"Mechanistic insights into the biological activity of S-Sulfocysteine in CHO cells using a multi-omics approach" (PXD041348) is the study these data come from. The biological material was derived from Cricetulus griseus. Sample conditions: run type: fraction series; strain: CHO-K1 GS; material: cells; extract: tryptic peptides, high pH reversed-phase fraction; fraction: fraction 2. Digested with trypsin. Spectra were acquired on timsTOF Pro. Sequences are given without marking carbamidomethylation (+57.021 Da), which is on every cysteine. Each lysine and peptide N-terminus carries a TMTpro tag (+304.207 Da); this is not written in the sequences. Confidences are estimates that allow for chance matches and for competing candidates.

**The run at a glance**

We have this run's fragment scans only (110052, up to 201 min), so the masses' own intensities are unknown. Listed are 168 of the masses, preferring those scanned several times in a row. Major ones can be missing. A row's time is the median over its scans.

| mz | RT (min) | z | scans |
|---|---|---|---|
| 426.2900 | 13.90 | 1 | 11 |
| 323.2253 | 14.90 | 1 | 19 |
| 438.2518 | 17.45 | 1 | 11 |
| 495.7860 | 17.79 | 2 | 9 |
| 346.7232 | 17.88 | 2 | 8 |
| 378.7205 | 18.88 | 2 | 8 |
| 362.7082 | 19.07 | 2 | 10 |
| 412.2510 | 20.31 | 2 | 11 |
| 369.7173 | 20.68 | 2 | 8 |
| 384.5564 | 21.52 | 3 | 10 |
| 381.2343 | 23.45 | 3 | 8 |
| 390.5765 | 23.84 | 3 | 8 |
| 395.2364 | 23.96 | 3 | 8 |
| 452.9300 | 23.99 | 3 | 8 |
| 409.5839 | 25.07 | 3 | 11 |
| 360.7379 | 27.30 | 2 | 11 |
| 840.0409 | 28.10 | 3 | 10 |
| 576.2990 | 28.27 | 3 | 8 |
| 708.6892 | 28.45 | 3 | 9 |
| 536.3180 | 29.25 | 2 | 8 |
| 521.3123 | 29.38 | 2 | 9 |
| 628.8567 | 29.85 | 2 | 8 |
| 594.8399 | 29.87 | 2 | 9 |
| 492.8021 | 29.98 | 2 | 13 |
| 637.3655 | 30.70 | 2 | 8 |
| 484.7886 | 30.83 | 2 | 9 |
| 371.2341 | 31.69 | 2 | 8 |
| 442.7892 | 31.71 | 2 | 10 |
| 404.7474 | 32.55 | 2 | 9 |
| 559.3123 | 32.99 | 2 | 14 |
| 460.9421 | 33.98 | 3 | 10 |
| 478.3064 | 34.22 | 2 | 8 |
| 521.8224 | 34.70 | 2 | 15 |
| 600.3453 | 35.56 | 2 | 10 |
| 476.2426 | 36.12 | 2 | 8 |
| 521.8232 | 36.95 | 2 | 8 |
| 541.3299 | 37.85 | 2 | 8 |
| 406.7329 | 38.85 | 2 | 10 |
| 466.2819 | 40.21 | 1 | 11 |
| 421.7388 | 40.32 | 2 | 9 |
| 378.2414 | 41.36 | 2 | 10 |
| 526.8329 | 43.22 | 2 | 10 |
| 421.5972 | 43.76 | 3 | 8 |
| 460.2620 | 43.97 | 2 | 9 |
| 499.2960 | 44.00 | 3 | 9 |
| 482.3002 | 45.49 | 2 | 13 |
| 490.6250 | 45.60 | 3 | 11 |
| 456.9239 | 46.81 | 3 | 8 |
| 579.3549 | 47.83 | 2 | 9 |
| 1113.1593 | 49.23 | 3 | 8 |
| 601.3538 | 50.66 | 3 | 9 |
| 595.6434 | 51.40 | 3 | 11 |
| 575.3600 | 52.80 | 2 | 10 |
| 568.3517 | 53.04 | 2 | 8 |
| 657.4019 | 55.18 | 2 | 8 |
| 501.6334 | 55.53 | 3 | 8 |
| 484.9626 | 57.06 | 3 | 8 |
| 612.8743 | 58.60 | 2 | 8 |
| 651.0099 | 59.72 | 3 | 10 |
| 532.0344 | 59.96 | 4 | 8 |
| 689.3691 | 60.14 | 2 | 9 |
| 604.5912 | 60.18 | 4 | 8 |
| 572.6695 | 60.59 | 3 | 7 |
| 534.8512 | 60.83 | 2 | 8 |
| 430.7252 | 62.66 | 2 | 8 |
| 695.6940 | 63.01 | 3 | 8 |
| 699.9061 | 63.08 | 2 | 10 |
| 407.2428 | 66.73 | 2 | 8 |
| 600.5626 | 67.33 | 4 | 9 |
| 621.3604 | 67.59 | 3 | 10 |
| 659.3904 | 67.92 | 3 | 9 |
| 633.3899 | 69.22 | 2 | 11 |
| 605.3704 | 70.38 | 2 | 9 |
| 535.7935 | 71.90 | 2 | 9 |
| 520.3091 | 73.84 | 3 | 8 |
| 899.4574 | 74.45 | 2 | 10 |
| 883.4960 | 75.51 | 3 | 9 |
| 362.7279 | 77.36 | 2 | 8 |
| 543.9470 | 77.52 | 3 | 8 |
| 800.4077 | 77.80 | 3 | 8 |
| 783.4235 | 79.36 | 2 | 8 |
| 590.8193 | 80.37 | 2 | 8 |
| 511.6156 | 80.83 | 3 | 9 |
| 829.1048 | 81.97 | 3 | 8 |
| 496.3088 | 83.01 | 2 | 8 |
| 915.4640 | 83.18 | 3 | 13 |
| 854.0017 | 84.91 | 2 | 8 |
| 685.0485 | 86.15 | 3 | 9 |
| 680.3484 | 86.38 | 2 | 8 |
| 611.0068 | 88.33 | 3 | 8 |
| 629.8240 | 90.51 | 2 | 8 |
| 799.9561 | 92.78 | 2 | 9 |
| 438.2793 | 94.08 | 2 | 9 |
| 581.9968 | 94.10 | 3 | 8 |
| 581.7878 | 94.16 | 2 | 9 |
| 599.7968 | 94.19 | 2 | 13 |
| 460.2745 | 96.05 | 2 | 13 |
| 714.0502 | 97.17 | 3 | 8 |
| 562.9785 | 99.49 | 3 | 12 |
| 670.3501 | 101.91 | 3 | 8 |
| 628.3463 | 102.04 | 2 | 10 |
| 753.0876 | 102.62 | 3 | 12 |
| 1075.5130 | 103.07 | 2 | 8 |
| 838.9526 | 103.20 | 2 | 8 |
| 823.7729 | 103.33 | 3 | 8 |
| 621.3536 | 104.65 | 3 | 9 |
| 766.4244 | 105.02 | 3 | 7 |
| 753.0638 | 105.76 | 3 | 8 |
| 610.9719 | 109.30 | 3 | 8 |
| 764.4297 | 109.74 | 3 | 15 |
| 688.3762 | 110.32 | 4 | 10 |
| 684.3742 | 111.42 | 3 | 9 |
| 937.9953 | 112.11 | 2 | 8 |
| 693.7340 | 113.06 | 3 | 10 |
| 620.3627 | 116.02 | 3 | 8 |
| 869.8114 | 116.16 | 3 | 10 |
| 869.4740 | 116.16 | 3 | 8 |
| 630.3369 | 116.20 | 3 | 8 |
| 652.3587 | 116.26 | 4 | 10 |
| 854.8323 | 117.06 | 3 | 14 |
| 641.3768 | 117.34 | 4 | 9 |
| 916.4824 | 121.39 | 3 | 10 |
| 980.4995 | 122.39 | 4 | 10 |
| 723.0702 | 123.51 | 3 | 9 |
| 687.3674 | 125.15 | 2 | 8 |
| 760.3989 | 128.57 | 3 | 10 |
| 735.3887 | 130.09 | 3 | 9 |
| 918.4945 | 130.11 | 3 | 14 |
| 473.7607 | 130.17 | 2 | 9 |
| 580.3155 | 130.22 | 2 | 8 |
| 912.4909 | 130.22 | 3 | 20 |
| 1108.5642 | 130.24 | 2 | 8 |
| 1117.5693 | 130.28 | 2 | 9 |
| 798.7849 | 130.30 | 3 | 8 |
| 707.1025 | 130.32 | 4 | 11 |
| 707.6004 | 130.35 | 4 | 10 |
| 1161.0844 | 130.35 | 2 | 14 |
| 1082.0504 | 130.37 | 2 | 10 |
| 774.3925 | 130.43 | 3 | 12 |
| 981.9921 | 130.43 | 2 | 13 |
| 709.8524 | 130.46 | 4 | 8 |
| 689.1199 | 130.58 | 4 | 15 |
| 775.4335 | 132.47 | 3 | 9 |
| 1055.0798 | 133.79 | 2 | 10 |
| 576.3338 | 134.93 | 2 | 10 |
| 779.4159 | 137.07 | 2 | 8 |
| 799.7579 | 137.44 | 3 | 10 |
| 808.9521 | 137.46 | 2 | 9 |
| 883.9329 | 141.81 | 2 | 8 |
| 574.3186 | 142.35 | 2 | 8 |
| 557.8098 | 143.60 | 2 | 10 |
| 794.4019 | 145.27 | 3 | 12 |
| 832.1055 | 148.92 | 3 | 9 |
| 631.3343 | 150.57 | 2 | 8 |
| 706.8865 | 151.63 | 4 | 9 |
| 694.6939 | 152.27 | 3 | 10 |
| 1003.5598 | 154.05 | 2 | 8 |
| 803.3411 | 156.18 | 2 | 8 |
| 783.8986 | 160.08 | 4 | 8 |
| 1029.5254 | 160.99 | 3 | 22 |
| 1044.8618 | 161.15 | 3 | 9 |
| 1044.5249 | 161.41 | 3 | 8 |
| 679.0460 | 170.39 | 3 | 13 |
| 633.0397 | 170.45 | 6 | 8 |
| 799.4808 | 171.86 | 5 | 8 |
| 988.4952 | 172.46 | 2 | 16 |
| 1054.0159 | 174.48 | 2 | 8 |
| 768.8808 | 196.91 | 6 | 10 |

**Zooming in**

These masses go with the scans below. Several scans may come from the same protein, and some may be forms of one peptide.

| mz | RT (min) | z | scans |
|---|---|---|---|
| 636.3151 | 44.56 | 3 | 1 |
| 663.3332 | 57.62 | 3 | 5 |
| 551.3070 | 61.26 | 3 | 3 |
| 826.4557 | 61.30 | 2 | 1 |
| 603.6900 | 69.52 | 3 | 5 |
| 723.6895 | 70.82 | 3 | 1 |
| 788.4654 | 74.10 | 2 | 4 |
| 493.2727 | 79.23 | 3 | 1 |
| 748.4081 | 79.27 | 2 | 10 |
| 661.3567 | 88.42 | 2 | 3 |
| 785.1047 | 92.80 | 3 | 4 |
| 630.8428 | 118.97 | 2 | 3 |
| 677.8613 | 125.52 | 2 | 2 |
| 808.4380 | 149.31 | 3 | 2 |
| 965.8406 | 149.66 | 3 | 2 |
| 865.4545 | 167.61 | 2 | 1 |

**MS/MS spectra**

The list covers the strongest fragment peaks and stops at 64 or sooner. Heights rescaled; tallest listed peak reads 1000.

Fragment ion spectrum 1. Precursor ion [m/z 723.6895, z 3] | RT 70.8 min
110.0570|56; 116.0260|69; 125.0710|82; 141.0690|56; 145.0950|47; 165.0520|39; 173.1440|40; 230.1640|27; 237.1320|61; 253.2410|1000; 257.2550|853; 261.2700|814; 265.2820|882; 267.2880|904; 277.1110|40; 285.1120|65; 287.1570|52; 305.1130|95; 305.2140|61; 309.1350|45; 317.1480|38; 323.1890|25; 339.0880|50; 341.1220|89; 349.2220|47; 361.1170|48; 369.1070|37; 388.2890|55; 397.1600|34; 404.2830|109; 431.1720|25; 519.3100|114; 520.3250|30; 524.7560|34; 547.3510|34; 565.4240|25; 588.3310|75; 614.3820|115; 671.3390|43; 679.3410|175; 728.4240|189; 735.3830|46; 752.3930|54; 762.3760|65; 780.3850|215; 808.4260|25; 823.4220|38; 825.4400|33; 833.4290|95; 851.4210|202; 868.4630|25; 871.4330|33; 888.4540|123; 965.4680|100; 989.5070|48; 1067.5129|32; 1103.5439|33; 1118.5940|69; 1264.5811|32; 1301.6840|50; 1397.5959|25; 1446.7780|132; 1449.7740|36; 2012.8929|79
Explained peaks: y2 = 614.38, y3 = 728.42, y4 = 888.45, y5 = 989.51, y6 = 1103.54, b1 = 404.28, b2 = 519.31, b3 = 679.34, b4 = 780.39, b5 = 851.42, b6 = 965.47, y4-NH3 = 871.43, b4-H2O = 762.38, b9-NH3 = 1264.58, a4 = 752.39, whole tag = 305.21
Best hit: VDCTANTNTCNKY
Match confidence: 0.99
Source protein: Protein disulfide-isomerase (A0A8C2LPG3)

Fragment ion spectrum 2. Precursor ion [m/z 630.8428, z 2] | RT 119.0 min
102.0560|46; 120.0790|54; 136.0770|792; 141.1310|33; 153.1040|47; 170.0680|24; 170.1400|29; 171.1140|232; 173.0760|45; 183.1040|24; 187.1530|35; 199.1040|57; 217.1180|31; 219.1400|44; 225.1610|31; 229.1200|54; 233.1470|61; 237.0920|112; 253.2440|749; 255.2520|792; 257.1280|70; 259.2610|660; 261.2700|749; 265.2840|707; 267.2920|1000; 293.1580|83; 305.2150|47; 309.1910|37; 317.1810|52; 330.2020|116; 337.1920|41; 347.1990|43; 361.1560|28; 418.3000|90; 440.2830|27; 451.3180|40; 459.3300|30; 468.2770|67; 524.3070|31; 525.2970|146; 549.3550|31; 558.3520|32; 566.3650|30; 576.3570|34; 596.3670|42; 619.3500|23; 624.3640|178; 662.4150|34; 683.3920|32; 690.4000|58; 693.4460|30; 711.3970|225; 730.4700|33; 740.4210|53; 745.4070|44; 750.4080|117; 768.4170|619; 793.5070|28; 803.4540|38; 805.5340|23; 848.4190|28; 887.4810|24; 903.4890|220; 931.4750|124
Explained peaks: y2 = 233.15, y3 = 330.20, b1 = 468.28, b2 = 525.30, b3 = 624.36, b4 = 711.40, b5 = 768.42, b6 = 931.48, b5-H2O = 750.41, a1 = 440.28, a3 = 596.37, a5 = 740.42, a6 = 903.49, imm Y = 136.08, whole tag = 305.22
Best hit: YGVSGYPTL
Match confidence: 0.99
Source protein: Protein disulfide-isomerase (A0A8C2LPG3)

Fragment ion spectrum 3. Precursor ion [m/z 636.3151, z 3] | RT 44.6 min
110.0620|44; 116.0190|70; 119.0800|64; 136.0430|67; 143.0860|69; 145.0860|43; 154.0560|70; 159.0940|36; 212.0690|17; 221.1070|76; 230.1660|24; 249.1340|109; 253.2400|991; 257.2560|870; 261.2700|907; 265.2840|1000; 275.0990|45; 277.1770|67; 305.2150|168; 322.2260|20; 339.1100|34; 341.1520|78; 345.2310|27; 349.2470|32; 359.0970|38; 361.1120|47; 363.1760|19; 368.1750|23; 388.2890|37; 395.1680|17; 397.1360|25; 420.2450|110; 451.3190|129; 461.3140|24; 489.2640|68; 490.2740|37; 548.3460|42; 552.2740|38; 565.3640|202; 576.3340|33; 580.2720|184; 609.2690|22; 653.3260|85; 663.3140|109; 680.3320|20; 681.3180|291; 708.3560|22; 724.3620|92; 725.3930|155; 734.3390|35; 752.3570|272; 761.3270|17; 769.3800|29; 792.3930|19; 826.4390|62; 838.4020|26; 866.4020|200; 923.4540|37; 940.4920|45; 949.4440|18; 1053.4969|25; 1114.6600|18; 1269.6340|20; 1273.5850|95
Explained peaks: y1 = 451.32, y2 = 565.36, y3 = 725.39, y4 = 826.44, y5 = 940.49, b1 = 420.25, b2 = 580.27, b3 = 681.32, b4 = 752.36, b5 = 866.40, y3-NH3 = 708.36, y5-NH3 = 923.45, b3-H2O = 663.31, b4-H2O = 734.34, b6-H2O = 949.44, a2 = 552.27, a3 = 653.33, a4 = 724.36, a5 = 838.40, whole tag = 305.22
Best hit: DCTANTNTCNK
Match confidence: 0.99
Source protein: Protein disulfide-isomerase (A0A8C2LPG3)

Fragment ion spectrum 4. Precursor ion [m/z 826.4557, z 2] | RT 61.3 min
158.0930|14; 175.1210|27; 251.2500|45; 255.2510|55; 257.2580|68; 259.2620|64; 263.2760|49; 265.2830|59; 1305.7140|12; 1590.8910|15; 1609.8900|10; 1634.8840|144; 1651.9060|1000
Explained peaks: y1 = 175.12, b9 = 1305.71, y1-NH3 = 158.09, precursor = 1651.91
Best hit: RLAPEYEAAATR
Match confidence: 0.60
Source protein: Protein disulfide-isomerase (A0A8C2LPG3), if the peptide is right

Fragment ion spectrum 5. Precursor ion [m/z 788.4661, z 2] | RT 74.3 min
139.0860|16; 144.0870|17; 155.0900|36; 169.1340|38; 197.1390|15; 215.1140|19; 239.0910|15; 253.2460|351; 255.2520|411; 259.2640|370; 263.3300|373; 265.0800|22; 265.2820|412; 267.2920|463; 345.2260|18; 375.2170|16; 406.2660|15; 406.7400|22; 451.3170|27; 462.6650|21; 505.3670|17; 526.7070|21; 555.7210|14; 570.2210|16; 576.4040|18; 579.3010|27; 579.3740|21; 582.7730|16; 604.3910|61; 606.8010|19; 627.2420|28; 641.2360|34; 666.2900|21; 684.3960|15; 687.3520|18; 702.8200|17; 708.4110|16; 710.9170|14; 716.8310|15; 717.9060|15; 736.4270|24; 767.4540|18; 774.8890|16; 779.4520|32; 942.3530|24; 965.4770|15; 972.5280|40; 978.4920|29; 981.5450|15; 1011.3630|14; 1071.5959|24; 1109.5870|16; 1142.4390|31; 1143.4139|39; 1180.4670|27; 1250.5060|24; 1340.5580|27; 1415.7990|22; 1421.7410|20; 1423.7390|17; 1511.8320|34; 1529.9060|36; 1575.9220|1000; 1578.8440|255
Explained peaks: y1 = 451.32, y2 = 579.37, y3 = 708.41, y5 = 972.53, y6 = 1071.60, b1 = 406.27, b3 = 604.39, b4 = 767.45, a3 = 576.40, precursor-H2O^2+ = 779.45, precursor = 1575.92
Best hit: TVVYTEQK
Match confidence: 0.90
Source protein: Protein disulfide-isomerase (A0A8C2LPG3)

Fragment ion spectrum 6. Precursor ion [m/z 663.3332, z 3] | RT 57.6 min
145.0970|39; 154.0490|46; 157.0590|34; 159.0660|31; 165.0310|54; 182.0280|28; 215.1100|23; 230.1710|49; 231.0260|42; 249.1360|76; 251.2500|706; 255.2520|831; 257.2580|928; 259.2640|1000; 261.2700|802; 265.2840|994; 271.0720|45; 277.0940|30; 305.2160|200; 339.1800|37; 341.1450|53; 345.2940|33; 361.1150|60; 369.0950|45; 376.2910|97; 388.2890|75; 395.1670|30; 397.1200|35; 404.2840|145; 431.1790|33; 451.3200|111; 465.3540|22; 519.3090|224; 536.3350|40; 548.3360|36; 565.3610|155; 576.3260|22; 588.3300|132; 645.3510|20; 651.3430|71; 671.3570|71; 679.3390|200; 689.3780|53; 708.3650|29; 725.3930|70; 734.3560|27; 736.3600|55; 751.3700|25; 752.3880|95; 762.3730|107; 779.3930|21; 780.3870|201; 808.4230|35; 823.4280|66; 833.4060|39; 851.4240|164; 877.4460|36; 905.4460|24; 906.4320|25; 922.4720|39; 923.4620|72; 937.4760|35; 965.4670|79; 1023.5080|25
Against scan 3, the neutral mass is about 81.05 Da heavier. Shared peaks include that scan's y1, y2 and y3.
Explained peaks: y1 = 451.32, y2 = 565.36, y3 = 725.39, y4 = 808.42, y5 = 922.47, b1 = 404.28, b2 = 519.31, b3 = 679.34, b4 = 780.39, b5 = 851.42, b6 = 965.47, y2-NH3 = 548.34, y3-NH3 = 708.37, y5-NH3 = 905.45, b4-H2O = 762.37, b5-H2O = 833.41, a1 = 376.29, a3 = 651.34, a4 = 752.39, a5 = 823.43, a6 = 937.48, whole tag = 305.22
Best hit: VDCTANTNT(-h2o)CNK
Match confidence: 0.85
Not ruled out: VDCTANT(-h2o)NTCNK (confidence 0.05)
Source protein: Protein disulfide-isomerase (A0A8C2LPG3)

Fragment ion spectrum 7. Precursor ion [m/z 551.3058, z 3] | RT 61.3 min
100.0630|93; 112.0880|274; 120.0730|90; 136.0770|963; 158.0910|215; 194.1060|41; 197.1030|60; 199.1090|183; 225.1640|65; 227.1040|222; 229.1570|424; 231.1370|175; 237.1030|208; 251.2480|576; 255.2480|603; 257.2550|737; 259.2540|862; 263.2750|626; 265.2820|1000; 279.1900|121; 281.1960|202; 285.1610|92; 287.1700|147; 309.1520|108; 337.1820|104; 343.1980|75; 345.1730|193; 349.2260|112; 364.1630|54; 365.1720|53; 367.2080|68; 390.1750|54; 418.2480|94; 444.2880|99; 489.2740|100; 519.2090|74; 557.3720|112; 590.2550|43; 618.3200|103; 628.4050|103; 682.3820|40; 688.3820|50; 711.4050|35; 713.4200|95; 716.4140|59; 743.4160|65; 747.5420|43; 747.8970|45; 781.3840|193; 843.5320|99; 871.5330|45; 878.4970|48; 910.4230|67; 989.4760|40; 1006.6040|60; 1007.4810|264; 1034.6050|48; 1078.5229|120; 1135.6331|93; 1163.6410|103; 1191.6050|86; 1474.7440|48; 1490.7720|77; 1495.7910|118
Explained peaks: y4 = 418.25, y5 = 489.27, y6 = 618.32, y7 = 781.38, y8 = 910.42, y9 = 1007.48, y10 = 1078.52, y11 = 1191.61, b5 = 871.53, b6 = 1034.61, b7 = 1163.64, y1-NH3 = 158.09, y9-H2O = 989.48, b2-NH3 = 557.37, b2-NH3^2+ = 279.19, b3-NH3 = 628.41, a6 = 1006.60, internal PEYE = 519.21, imm R-NH3 = 112.09, imm Y = 136.08
Best hit: RLAPEYEAAATR
Match confidence: 0.99
Source protein: Protein disulfide-isomerase (A0A8C2LPG3)

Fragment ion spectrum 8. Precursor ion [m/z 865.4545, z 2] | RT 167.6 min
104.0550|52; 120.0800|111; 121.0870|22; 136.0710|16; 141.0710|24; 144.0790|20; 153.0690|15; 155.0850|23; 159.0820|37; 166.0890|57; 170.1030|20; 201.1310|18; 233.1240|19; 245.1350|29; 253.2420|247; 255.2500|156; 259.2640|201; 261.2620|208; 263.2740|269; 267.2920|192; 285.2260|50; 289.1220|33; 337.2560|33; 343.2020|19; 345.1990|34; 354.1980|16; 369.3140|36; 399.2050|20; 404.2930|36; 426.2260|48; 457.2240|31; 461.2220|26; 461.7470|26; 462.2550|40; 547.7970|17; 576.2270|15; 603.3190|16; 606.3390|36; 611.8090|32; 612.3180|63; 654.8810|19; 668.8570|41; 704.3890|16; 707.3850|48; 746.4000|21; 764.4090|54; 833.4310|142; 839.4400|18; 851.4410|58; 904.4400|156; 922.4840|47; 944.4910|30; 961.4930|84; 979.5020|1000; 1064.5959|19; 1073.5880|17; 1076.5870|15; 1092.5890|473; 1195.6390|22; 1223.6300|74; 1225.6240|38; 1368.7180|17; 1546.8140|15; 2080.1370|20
Explained peaks: y1 = 166.09, b3 = 606.34, b4 = 707.39, b5 = 764.41, b6 = 851.44, b7 = 922.48, b8 = 979.50, b9 = 1092.59, b10 = 1223.63, b5-H2O = 746.40, b6-H2O = 833.43, b8-H2O = 961.49, b13-H2O = 1546.81, a9 = 1064.60, a10 = 1195.64, imm M = 104.06, imm F = 120.08
Best hit: VSDTGSAGLMLVEF
Match confidence: 0.99
Source protein: Protein disulfide-isomerase (A0A8C2LPG3)

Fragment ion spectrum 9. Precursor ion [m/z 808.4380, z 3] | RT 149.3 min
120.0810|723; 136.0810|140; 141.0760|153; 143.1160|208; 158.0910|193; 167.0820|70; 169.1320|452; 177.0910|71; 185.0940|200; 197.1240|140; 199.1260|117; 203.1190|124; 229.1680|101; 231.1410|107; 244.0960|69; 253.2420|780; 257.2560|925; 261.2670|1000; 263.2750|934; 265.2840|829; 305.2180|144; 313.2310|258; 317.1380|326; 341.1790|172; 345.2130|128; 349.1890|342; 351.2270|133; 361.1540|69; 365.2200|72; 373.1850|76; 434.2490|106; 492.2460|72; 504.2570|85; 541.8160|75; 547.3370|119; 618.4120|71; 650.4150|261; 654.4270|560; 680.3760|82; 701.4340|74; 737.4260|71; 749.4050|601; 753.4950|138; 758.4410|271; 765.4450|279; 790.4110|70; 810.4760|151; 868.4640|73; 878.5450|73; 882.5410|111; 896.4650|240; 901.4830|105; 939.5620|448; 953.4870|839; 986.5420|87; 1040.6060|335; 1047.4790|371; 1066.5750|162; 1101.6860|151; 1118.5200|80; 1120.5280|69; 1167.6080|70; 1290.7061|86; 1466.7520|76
Explained peaks: y6 = 654.43, y7 = 753.50, y8 = 882.54, y9 = 939.56, y10 = 1040.61, b1 = 434.25, b2 = 547.34, b4 = 749.41, b5 = 896.47, b6 = 953.49, b7 = 1066.58, y1-NH3 = 158.09, b11-H2O = 1466.75, imm F = 120.08
Best hit: ELSDFGLESTTGEVPVVAIR
Match confidence: 0.99
Source protein: Protein disulfide-isomerase (A0A8C2LPG3)

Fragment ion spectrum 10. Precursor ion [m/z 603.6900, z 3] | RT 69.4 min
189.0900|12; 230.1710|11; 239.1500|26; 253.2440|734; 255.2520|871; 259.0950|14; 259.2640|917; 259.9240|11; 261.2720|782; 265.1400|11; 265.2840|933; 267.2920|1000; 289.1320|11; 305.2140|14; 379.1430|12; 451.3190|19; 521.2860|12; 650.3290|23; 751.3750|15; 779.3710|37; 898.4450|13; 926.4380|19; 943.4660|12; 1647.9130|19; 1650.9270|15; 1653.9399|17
Explained peaks: y1 = 451.32, b2 = 521.29, b3 = 650.33, b4 = 779.37, b5 = 926.44, a4 = 751.38, a5 = 898.45, whole tag = 305.21
Best hit: SEEEFKK
Match confidence: 0.90
Source protein: Protein disulfide-isomerase (A0A8C2LPG3)

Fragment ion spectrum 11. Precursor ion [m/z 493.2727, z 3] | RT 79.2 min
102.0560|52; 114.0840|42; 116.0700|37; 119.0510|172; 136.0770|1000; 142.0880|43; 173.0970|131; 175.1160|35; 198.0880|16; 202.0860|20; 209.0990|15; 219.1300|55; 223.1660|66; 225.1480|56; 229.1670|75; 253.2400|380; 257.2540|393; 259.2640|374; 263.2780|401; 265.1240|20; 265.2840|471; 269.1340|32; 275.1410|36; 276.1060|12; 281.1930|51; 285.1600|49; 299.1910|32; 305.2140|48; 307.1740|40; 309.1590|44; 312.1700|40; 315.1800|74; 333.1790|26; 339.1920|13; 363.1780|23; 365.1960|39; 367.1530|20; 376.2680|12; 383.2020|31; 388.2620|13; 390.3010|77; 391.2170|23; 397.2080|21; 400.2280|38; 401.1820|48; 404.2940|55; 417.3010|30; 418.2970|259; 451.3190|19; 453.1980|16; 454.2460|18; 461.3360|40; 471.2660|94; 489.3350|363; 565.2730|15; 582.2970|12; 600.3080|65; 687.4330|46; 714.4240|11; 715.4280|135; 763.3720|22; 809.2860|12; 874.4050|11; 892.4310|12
Explained peaks: y1 = 175.12, y4 = 400.23, y5 = 471.27, y6 = 600.31, y7 = 763.37, b1 = 418.30, b2 = 489.34, b4 = 715.43, y3-NH3 = 312.17, y4-NH3 = 383.20, y6-H2O = 582.30, y8-H2O = 874.41, a1 = 390.30, a2 = 461.34, a4 = 687.43, imm E = 102.06, imm Y = 136.08, whole tag = 305.21
Best hit: LAPEYEAAAT(-h2o)R
Match confidence: 0.85
Source protein: Protein disulfide-isomerase (A0A8C2LPG3)

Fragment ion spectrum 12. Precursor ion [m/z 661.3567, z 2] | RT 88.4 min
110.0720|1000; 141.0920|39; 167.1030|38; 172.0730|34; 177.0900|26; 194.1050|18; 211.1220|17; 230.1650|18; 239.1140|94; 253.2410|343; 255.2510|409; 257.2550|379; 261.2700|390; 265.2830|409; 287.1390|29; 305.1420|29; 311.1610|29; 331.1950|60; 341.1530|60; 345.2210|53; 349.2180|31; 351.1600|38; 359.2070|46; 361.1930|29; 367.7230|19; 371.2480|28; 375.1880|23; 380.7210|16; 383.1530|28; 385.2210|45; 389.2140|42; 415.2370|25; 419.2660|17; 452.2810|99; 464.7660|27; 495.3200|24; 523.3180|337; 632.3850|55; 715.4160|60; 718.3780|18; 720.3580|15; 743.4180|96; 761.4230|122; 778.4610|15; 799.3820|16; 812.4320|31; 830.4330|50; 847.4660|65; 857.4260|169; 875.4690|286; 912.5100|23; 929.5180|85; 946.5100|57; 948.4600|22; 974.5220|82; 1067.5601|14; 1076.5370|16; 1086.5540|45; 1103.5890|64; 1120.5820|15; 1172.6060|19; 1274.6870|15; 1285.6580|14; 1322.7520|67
Explained peaks: y7 = 799.38, b1 = 452.28, b2 = 523.32, b4 = 761.42, b5 = 875.47, b6 = 974.52, b7 = 1103.59, b4-H2O = 743.42, b7-NH3 = 1086.55, b8-H2O = 1172.61, a2 = 495.32, a3 = 632.39, a5 = 847.47, imm H = 110.07
Best hit: FAHTNVESL
Match confidence: 0.98
Source protein: Protein disulfide-isomerase (A0A8C2LPG3)

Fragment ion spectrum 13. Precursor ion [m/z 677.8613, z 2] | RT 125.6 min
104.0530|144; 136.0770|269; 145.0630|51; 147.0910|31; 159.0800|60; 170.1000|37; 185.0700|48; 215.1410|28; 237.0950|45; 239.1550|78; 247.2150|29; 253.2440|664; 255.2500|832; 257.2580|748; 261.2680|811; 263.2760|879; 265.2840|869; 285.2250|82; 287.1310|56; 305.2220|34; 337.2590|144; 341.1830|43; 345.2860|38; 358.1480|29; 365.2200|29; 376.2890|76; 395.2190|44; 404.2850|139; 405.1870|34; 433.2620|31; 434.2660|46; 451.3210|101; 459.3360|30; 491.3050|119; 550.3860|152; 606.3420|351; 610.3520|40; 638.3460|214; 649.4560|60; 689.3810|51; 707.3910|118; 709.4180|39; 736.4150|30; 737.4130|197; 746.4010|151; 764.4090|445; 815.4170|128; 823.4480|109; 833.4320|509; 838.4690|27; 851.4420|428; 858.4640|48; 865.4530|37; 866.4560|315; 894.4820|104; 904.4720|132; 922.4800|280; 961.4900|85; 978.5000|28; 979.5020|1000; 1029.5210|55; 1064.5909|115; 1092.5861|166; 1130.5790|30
Relative to scan 8, this peptide measures about 375.19 Da lighter. Shared peaks include that scan's b3, b4, b5, b6, b7, b8 and b9.
Explained peaks: b1 = 404.29, b3 = 606.34, b4 = 707.39, b5 = 764.41, b6 = 851.44, b7 = 922.48, b8 = 979.50, b9 = 1092.59, b4-H2O = 689.38, b5-H2O = 746.40, b6-H2O = 833.43, b7-H2O = 904.47, b8-H2O = 961.49, a1 = 376.29, a5 = 736.42, a6 = 823.45, a7 = 894.48, a9 = 1064.59, imm M = 104.05
Best hit: VSDTGSAGLML
Match confidence: 0.99
Source protein: Protein disulfide-isomerase (A0A8C2LPG3)

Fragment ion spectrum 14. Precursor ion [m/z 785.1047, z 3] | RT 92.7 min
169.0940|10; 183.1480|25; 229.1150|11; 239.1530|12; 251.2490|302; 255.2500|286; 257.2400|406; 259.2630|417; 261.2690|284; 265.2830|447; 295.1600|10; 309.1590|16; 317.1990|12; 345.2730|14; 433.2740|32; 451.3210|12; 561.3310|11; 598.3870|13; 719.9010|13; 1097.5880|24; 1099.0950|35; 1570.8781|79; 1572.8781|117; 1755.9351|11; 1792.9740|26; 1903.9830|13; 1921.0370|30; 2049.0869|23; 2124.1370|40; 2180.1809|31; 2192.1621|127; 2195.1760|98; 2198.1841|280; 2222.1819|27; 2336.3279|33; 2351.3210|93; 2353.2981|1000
Explained peaks: y1 = 451.32, y2 = 598.39, y9^2+ = 719.90, y13 = 1792.97, y15 = 1921.04, b1 = 433.27, b3 = 561.33, b14 = 1755.94, y15-NH3 = 1903.98, precursor = 2353.30
Best hit: QAGPASVPLRSEEEFK
Match confidence: 0.90
Source protein: Protein disulfide-isomerase (A0A8C2LPG3)

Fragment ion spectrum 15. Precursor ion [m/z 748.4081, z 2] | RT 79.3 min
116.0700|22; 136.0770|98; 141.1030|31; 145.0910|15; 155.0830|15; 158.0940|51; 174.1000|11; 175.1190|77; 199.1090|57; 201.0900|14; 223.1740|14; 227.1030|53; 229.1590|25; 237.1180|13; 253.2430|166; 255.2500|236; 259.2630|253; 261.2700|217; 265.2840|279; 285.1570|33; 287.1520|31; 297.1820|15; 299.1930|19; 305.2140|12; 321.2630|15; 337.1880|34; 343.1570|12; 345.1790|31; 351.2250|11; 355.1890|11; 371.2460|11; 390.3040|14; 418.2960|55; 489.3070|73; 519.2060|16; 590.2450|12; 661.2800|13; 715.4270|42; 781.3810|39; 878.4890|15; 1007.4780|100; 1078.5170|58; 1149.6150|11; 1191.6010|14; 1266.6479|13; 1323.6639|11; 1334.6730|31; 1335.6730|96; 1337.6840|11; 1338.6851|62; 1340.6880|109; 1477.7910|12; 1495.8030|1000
Against scan 11, the neutral mass is about 18.01 Da heavier. Recurring here: scan 11's b1, b4 and y1. Shifted by that mass: that scan's y7 to 781.38.
Explained peaks: y1 = 175.12, y7 = 781.38, y9 = 1007.48, y10 = 1078.52, b1 = 418.30, b4 = 715.43, b5 = 878.49, b8 = 1149.62, y1-NH3 = 158.09, a1 = 390.30, precursor = 1495.80, imm Y = 136.08, whole tag = 305.21
Best hit: LAPEYEAAATR
Match confidence: 0.99
Source protein: Protein disulfide-isomerase (A0A8C2LPG3)

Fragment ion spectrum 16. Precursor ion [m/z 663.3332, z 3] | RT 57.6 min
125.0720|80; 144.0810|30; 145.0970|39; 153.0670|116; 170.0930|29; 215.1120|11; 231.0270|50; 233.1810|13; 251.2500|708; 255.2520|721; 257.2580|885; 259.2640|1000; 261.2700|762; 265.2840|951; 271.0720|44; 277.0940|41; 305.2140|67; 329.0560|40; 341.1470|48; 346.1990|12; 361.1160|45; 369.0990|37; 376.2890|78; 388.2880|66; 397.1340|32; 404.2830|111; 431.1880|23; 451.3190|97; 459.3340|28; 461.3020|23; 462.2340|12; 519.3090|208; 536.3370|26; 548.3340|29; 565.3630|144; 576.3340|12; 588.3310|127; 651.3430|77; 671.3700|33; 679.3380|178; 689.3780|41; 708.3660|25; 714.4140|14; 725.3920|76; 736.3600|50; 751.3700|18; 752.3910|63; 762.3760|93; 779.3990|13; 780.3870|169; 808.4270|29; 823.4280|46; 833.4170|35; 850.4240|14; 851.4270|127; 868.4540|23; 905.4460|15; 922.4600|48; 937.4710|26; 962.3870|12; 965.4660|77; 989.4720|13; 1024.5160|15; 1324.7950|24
Same precursor as scan 6 and at about the same time. The peaks in common include that scan's b3, b4, b5, b6, y1, y2, y3 and y4.
Explained peaks: y1 = 451.32, y2 = 565.36, y3 = 725.39, y4 = 808.43, b1 = 404.28, b2 = 519.31, b3 = 679.34, b4 = 780.39, b5 = 851.43, b6 = 965.47, y2-NH3 = 548.33, y3-NH3 = 708.37, y5-NH3 = 905.45, b4-H2O = 762.38, b5-H2O = 833.42, a1 = 376.29, a3 = 651.34, a4 = 752.39, a5 = 823.43, a6 = 937.47, whole tag = 305.21
Best hit: VDCTANTNT(-h2o)CNK
Match confidence: 0.90
Source protein: Protein disulfide-isomerase (A0A8C2LPG3)

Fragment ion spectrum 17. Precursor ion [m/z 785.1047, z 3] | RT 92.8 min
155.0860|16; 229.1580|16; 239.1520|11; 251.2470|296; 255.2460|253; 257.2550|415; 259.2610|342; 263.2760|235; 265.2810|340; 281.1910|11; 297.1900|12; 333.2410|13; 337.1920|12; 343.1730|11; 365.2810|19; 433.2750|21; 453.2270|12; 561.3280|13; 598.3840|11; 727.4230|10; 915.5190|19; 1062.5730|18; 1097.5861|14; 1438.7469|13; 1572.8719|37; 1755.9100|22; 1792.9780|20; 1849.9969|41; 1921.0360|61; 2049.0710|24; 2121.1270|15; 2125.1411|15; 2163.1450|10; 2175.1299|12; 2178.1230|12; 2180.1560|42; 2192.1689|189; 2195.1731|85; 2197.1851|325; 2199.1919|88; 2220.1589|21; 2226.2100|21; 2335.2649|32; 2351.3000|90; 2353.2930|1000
Same precursor as scan 14 and at about the same time. Shared peaks include scan 14's b1, b3, b14, y2, y13 and y15.
Explained peaks: y2 = 598.38, y3 = 727.42, y13 = 1792.98, y14 = 1850.00, y15 = 1921.04, b1 = 433.28, b3 = 561.33, b7 = 915.52, b14 = 1755.91, precursor = 2353.29
Best hit: QAGPASVPLRSEEEFK
Match confidence: 0.90
Source protein: Protein disulfide-isomerase (A0A8C2LPG3)

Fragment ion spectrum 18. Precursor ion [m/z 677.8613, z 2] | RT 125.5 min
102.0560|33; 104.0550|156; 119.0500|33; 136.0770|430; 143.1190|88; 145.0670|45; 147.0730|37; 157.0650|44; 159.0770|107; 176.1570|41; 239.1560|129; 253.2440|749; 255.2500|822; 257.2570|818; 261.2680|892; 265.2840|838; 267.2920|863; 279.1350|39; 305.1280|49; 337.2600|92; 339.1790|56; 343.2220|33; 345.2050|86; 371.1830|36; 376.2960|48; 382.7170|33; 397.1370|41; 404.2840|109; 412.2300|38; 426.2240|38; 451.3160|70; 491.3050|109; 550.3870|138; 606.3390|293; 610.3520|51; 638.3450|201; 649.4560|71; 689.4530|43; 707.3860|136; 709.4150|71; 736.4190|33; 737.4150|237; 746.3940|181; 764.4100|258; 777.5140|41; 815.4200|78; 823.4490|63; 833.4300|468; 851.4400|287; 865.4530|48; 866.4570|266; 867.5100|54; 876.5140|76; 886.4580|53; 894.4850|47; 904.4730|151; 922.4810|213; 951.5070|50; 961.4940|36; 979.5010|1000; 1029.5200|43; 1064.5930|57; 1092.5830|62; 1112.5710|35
Same precursor as scan 13 and at about the same time. The peaks in common include that scan's b1, b3, b4, b5, b6, b7, b8 and b9.
Explained peaks: b1 = 404.28, b3 = 606.34, b4 = 707.39, b5 = 764.41, b6 = 851.44, b7 = 922.48, b8 = 979.50, b9 = 1092.58, b5-H2O = 746.39, b6-H2O = 833.43, b7-H2O = 904.47, b8-H2O = 961.49, a5 = 736.42, a6 = 823.45, a7 = 894.49, a8 = 951.51, a9 = 1064.59, imm M = 104.06
Best hit: VSDTGSAGLML
Match confidence: 0.99
Source protein: Protein disulfide-isomerase (A0A8C2LPG3)

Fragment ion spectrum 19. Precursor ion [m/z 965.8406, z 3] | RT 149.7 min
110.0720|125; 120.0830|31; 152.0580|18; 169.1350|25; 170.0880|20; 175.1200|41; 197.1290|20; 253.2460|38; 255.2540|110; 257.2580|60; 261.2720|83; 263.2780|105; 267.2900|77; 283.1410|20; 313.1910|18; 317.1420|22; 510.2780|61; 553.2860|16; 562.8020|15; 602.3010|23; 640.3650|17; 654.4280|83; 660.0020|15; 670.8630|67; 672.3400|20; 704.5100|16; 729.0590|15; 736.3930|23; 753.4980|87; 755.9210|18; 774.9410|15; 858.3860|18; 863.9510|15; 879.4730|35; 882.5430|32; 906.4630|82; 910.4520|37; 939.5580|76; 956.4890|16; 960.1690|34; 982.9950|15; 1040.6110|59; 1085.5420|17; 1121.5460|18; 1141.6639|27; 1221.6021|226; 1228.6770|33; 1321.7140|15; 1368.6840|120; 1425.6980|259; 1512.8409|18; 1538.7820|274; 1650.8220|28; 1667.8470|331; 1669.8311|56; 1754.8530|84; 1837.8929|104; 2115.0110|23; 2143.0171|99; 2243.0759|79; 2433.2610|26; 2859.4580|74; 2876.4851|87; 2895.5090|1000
Compared with scan 9, this peptide measures about 472.21 Da heavier. Shared peaks include scan 9's y6, y7, y8, y9 and y10. Shifted by that mass: scan 9's b1 to 906.46 (b5 here), b4 to 1221.60 (b8 here), b5 to 1368.68 (b9 here), b6 to 1425.70 (b10 here), b7 to 1538.78 (b11 here).
Explained peaks: y1 = 175.12, y6 = 654.43, y7 = 753.50, y8 = 882.54, y9 = 939.56, y10 = 1040.61, y11 = 1141.66, y12 = 1228.68, b3 = 640.37, b5 = 906.46, b6^2+ = 510.28, b8 = 1221.60, b9 = 1368.68, b10 = 1425.70, b11 = 1538.78, b12 = 1667.85, b13 = 1754.85, b17 = 2143.02, b18^2+ = 1121.55, y13-NH3^2+ = 670.86, b8-H2O^2+ = 602.30, b14-H2O = 1837.89, a17 = 2115.01, precursor-NH3^3+ = 960.17, precursor = 2895.51, internal VP-CO = 169.14, internal VP = 197.13, imm H = 110.07, imm F = 120.08
Best hit: TFSHELSDFGLESTTGEVPVVAIR
Match confidence: 0.99
Source protein: Protein disulfide-isomerase (A0A8C2LPG3)

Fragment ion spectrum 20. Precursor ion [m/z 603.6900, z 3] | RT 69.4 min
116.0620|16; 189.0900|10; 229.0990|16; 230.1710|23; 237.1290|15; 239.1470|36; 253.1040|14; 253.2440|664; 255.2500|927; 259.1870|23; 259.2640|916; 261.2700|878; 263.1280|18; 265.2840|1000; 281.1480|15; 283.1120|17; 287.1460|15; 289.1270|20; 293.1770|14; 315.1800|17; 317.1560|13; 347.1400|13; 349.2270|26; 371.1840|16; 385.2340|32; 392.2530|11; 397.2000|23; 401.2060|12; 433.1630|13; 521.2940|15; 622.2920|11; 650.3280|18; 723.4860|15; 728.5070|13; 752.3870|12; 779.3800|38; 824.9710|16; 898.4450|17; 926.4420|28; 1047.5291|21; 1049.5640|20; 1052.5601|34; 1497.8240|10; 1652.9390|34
Same precursor as scan 10 and at about the same time. The peaks in common include scan 10's b2, b3, b4 and b5.
Explained peaks: b1 = 392.25, b2 = 521.29, b3 = 650.33, b4 = 779.38, b5 = 926.44
Best hit: SEEEFKK
Match confidence: 0.90
Source protein: Protein disulfide-isomerase (A0A8C2LPG3)

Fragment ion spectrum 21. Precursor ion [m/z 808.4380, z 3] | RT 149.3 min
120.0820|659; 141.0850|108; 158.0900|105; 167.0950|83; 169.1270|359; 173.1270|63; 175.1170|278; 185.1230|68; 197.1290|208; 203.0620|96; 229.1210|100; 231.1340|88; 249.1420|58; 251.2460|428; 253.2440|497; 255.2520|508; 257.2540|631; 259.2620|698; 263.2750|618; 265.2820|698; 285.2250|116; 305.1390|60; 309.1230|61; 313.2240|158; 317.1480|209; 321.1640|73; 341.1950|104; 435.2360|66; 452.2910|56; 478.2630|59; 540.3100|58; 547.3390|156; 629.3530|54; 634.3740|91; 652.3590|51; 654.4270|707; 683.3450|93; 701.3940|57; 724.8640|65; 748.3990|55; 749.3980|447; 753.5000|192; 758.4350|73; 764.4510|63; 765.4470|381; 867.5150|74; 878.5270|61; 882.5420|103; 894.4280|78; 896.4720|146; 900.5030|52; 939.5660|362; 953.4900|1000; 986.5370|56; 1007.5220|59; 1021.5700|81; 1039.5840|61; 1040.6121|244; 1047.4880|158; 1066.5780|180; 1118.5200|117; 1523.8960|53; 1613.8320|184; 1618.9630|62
The same precursor as scan 9 and at about the same time. The peaks in common include that scan's b5, b6, b7, y6, y7, y8, y9 and y10.
Explained peaks: y1 = 175.12, y6 = 654.43, y7 = 753.50, y8 = 882.54, y9 = 939.57, y10 = 1040.61, b2 = 547.34, b3 = 634.37, b4 = 749.40, b5 = 896.47, b6 = 953.49, b7 = 1066.58, y1-NH3 = 158.09, y19-H2O^2+ = 986.54, imm F = 120.08
Best hit: ELSDFGLESTTGEVPVVAIR
Match confidence: 0.99
Source protein: Protein disulfide-isomerase (A0A8C2LPG3)

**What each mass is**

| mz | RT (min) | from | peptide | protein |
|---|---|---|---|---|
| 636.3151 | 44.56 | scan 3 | DCTANTNTCNK | Protein disulfide-isomerase (A0A8C2LPG3) |
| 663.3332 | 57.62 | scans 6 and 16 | VDCTANTNT(-h2o)CNK | Protein disulfide-isomerase (A0A8C2LPG3) |
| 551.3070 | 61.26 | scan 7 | RLAPEYEAAATR | Protein disulfide-isomerase (A0A8C2LPG3) |
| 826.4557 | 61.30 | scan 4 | RLAPEYEAAATR (uncertain) | Protein disulfide-isomerase (A0A8C2LPG3), if the peptide is right |
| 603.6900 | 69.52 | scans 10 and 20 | SEEEFKK | Protein disulfide-isomerase (A0A8C2LPG3) |
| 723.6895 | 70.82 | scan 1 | VDCTANTNTCNKY | Protein disulfide-isomerase (A0A8C2LPG3) |
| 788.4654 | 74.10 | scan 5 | TVVYTEQK | Protein disulfide-isomerase (A0A8C2LPG3) |
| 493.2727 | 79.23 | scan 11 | LAPEYEAAAT(-h2o)R | Protein disulfide-isomerase (A0A8C2LPG3) |
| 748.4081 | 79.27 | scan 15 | LAPEYEAAATR | Protein disulfide-isomerase (A0A8C2LPG3) |
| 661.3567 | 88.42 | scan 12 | FAHTNVESL | Protein disulfide-isomerase (A0A8C2LPG3) |
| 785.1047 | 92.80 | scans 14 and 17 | QAGPASVPLRSEEEFK | Protein disulfide-isomerase (A0A8C2LPG3) |
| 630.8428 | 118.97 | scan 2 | YGVSGYPTL | Protein disulfide-isomerase (A0A8C2LPG3) |
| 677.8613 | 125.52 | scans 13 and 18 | VSDTGSAGLML | Protein disulfide-isomerase (A0A8C2LPG3) |
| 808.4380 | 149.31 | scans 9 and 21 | ELSDFGLESTTGEVPVVAIR | Protein disulfide-isomerase (A0A8C2LPG3) |
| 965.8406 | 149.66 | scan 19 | TFSHELSDFGLESTTGEVPVVAIR | Protein disulfide-isomerase (A0A8C2LPG3) |
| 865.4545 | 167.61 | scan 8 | VSDTGSAGLMLVEF | Protein disulfide-isomerase (A0A8C2LPG3) |

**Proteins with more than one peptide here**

- Scans 1, 2, 3, 5, 6, 7, 8, 9, 10, 11, 12, 13, 14, 15, 16, 17, 18, 19, 20 and 21: 14 peptides of Protein disulfide-isomerase (A0A8C2LPG3). These scans cover residues 39-52, 62-73, 83-103, 131-147, 184-192, 219-226 and 306-329 of its 505 residues. Scan 4 may belong here too.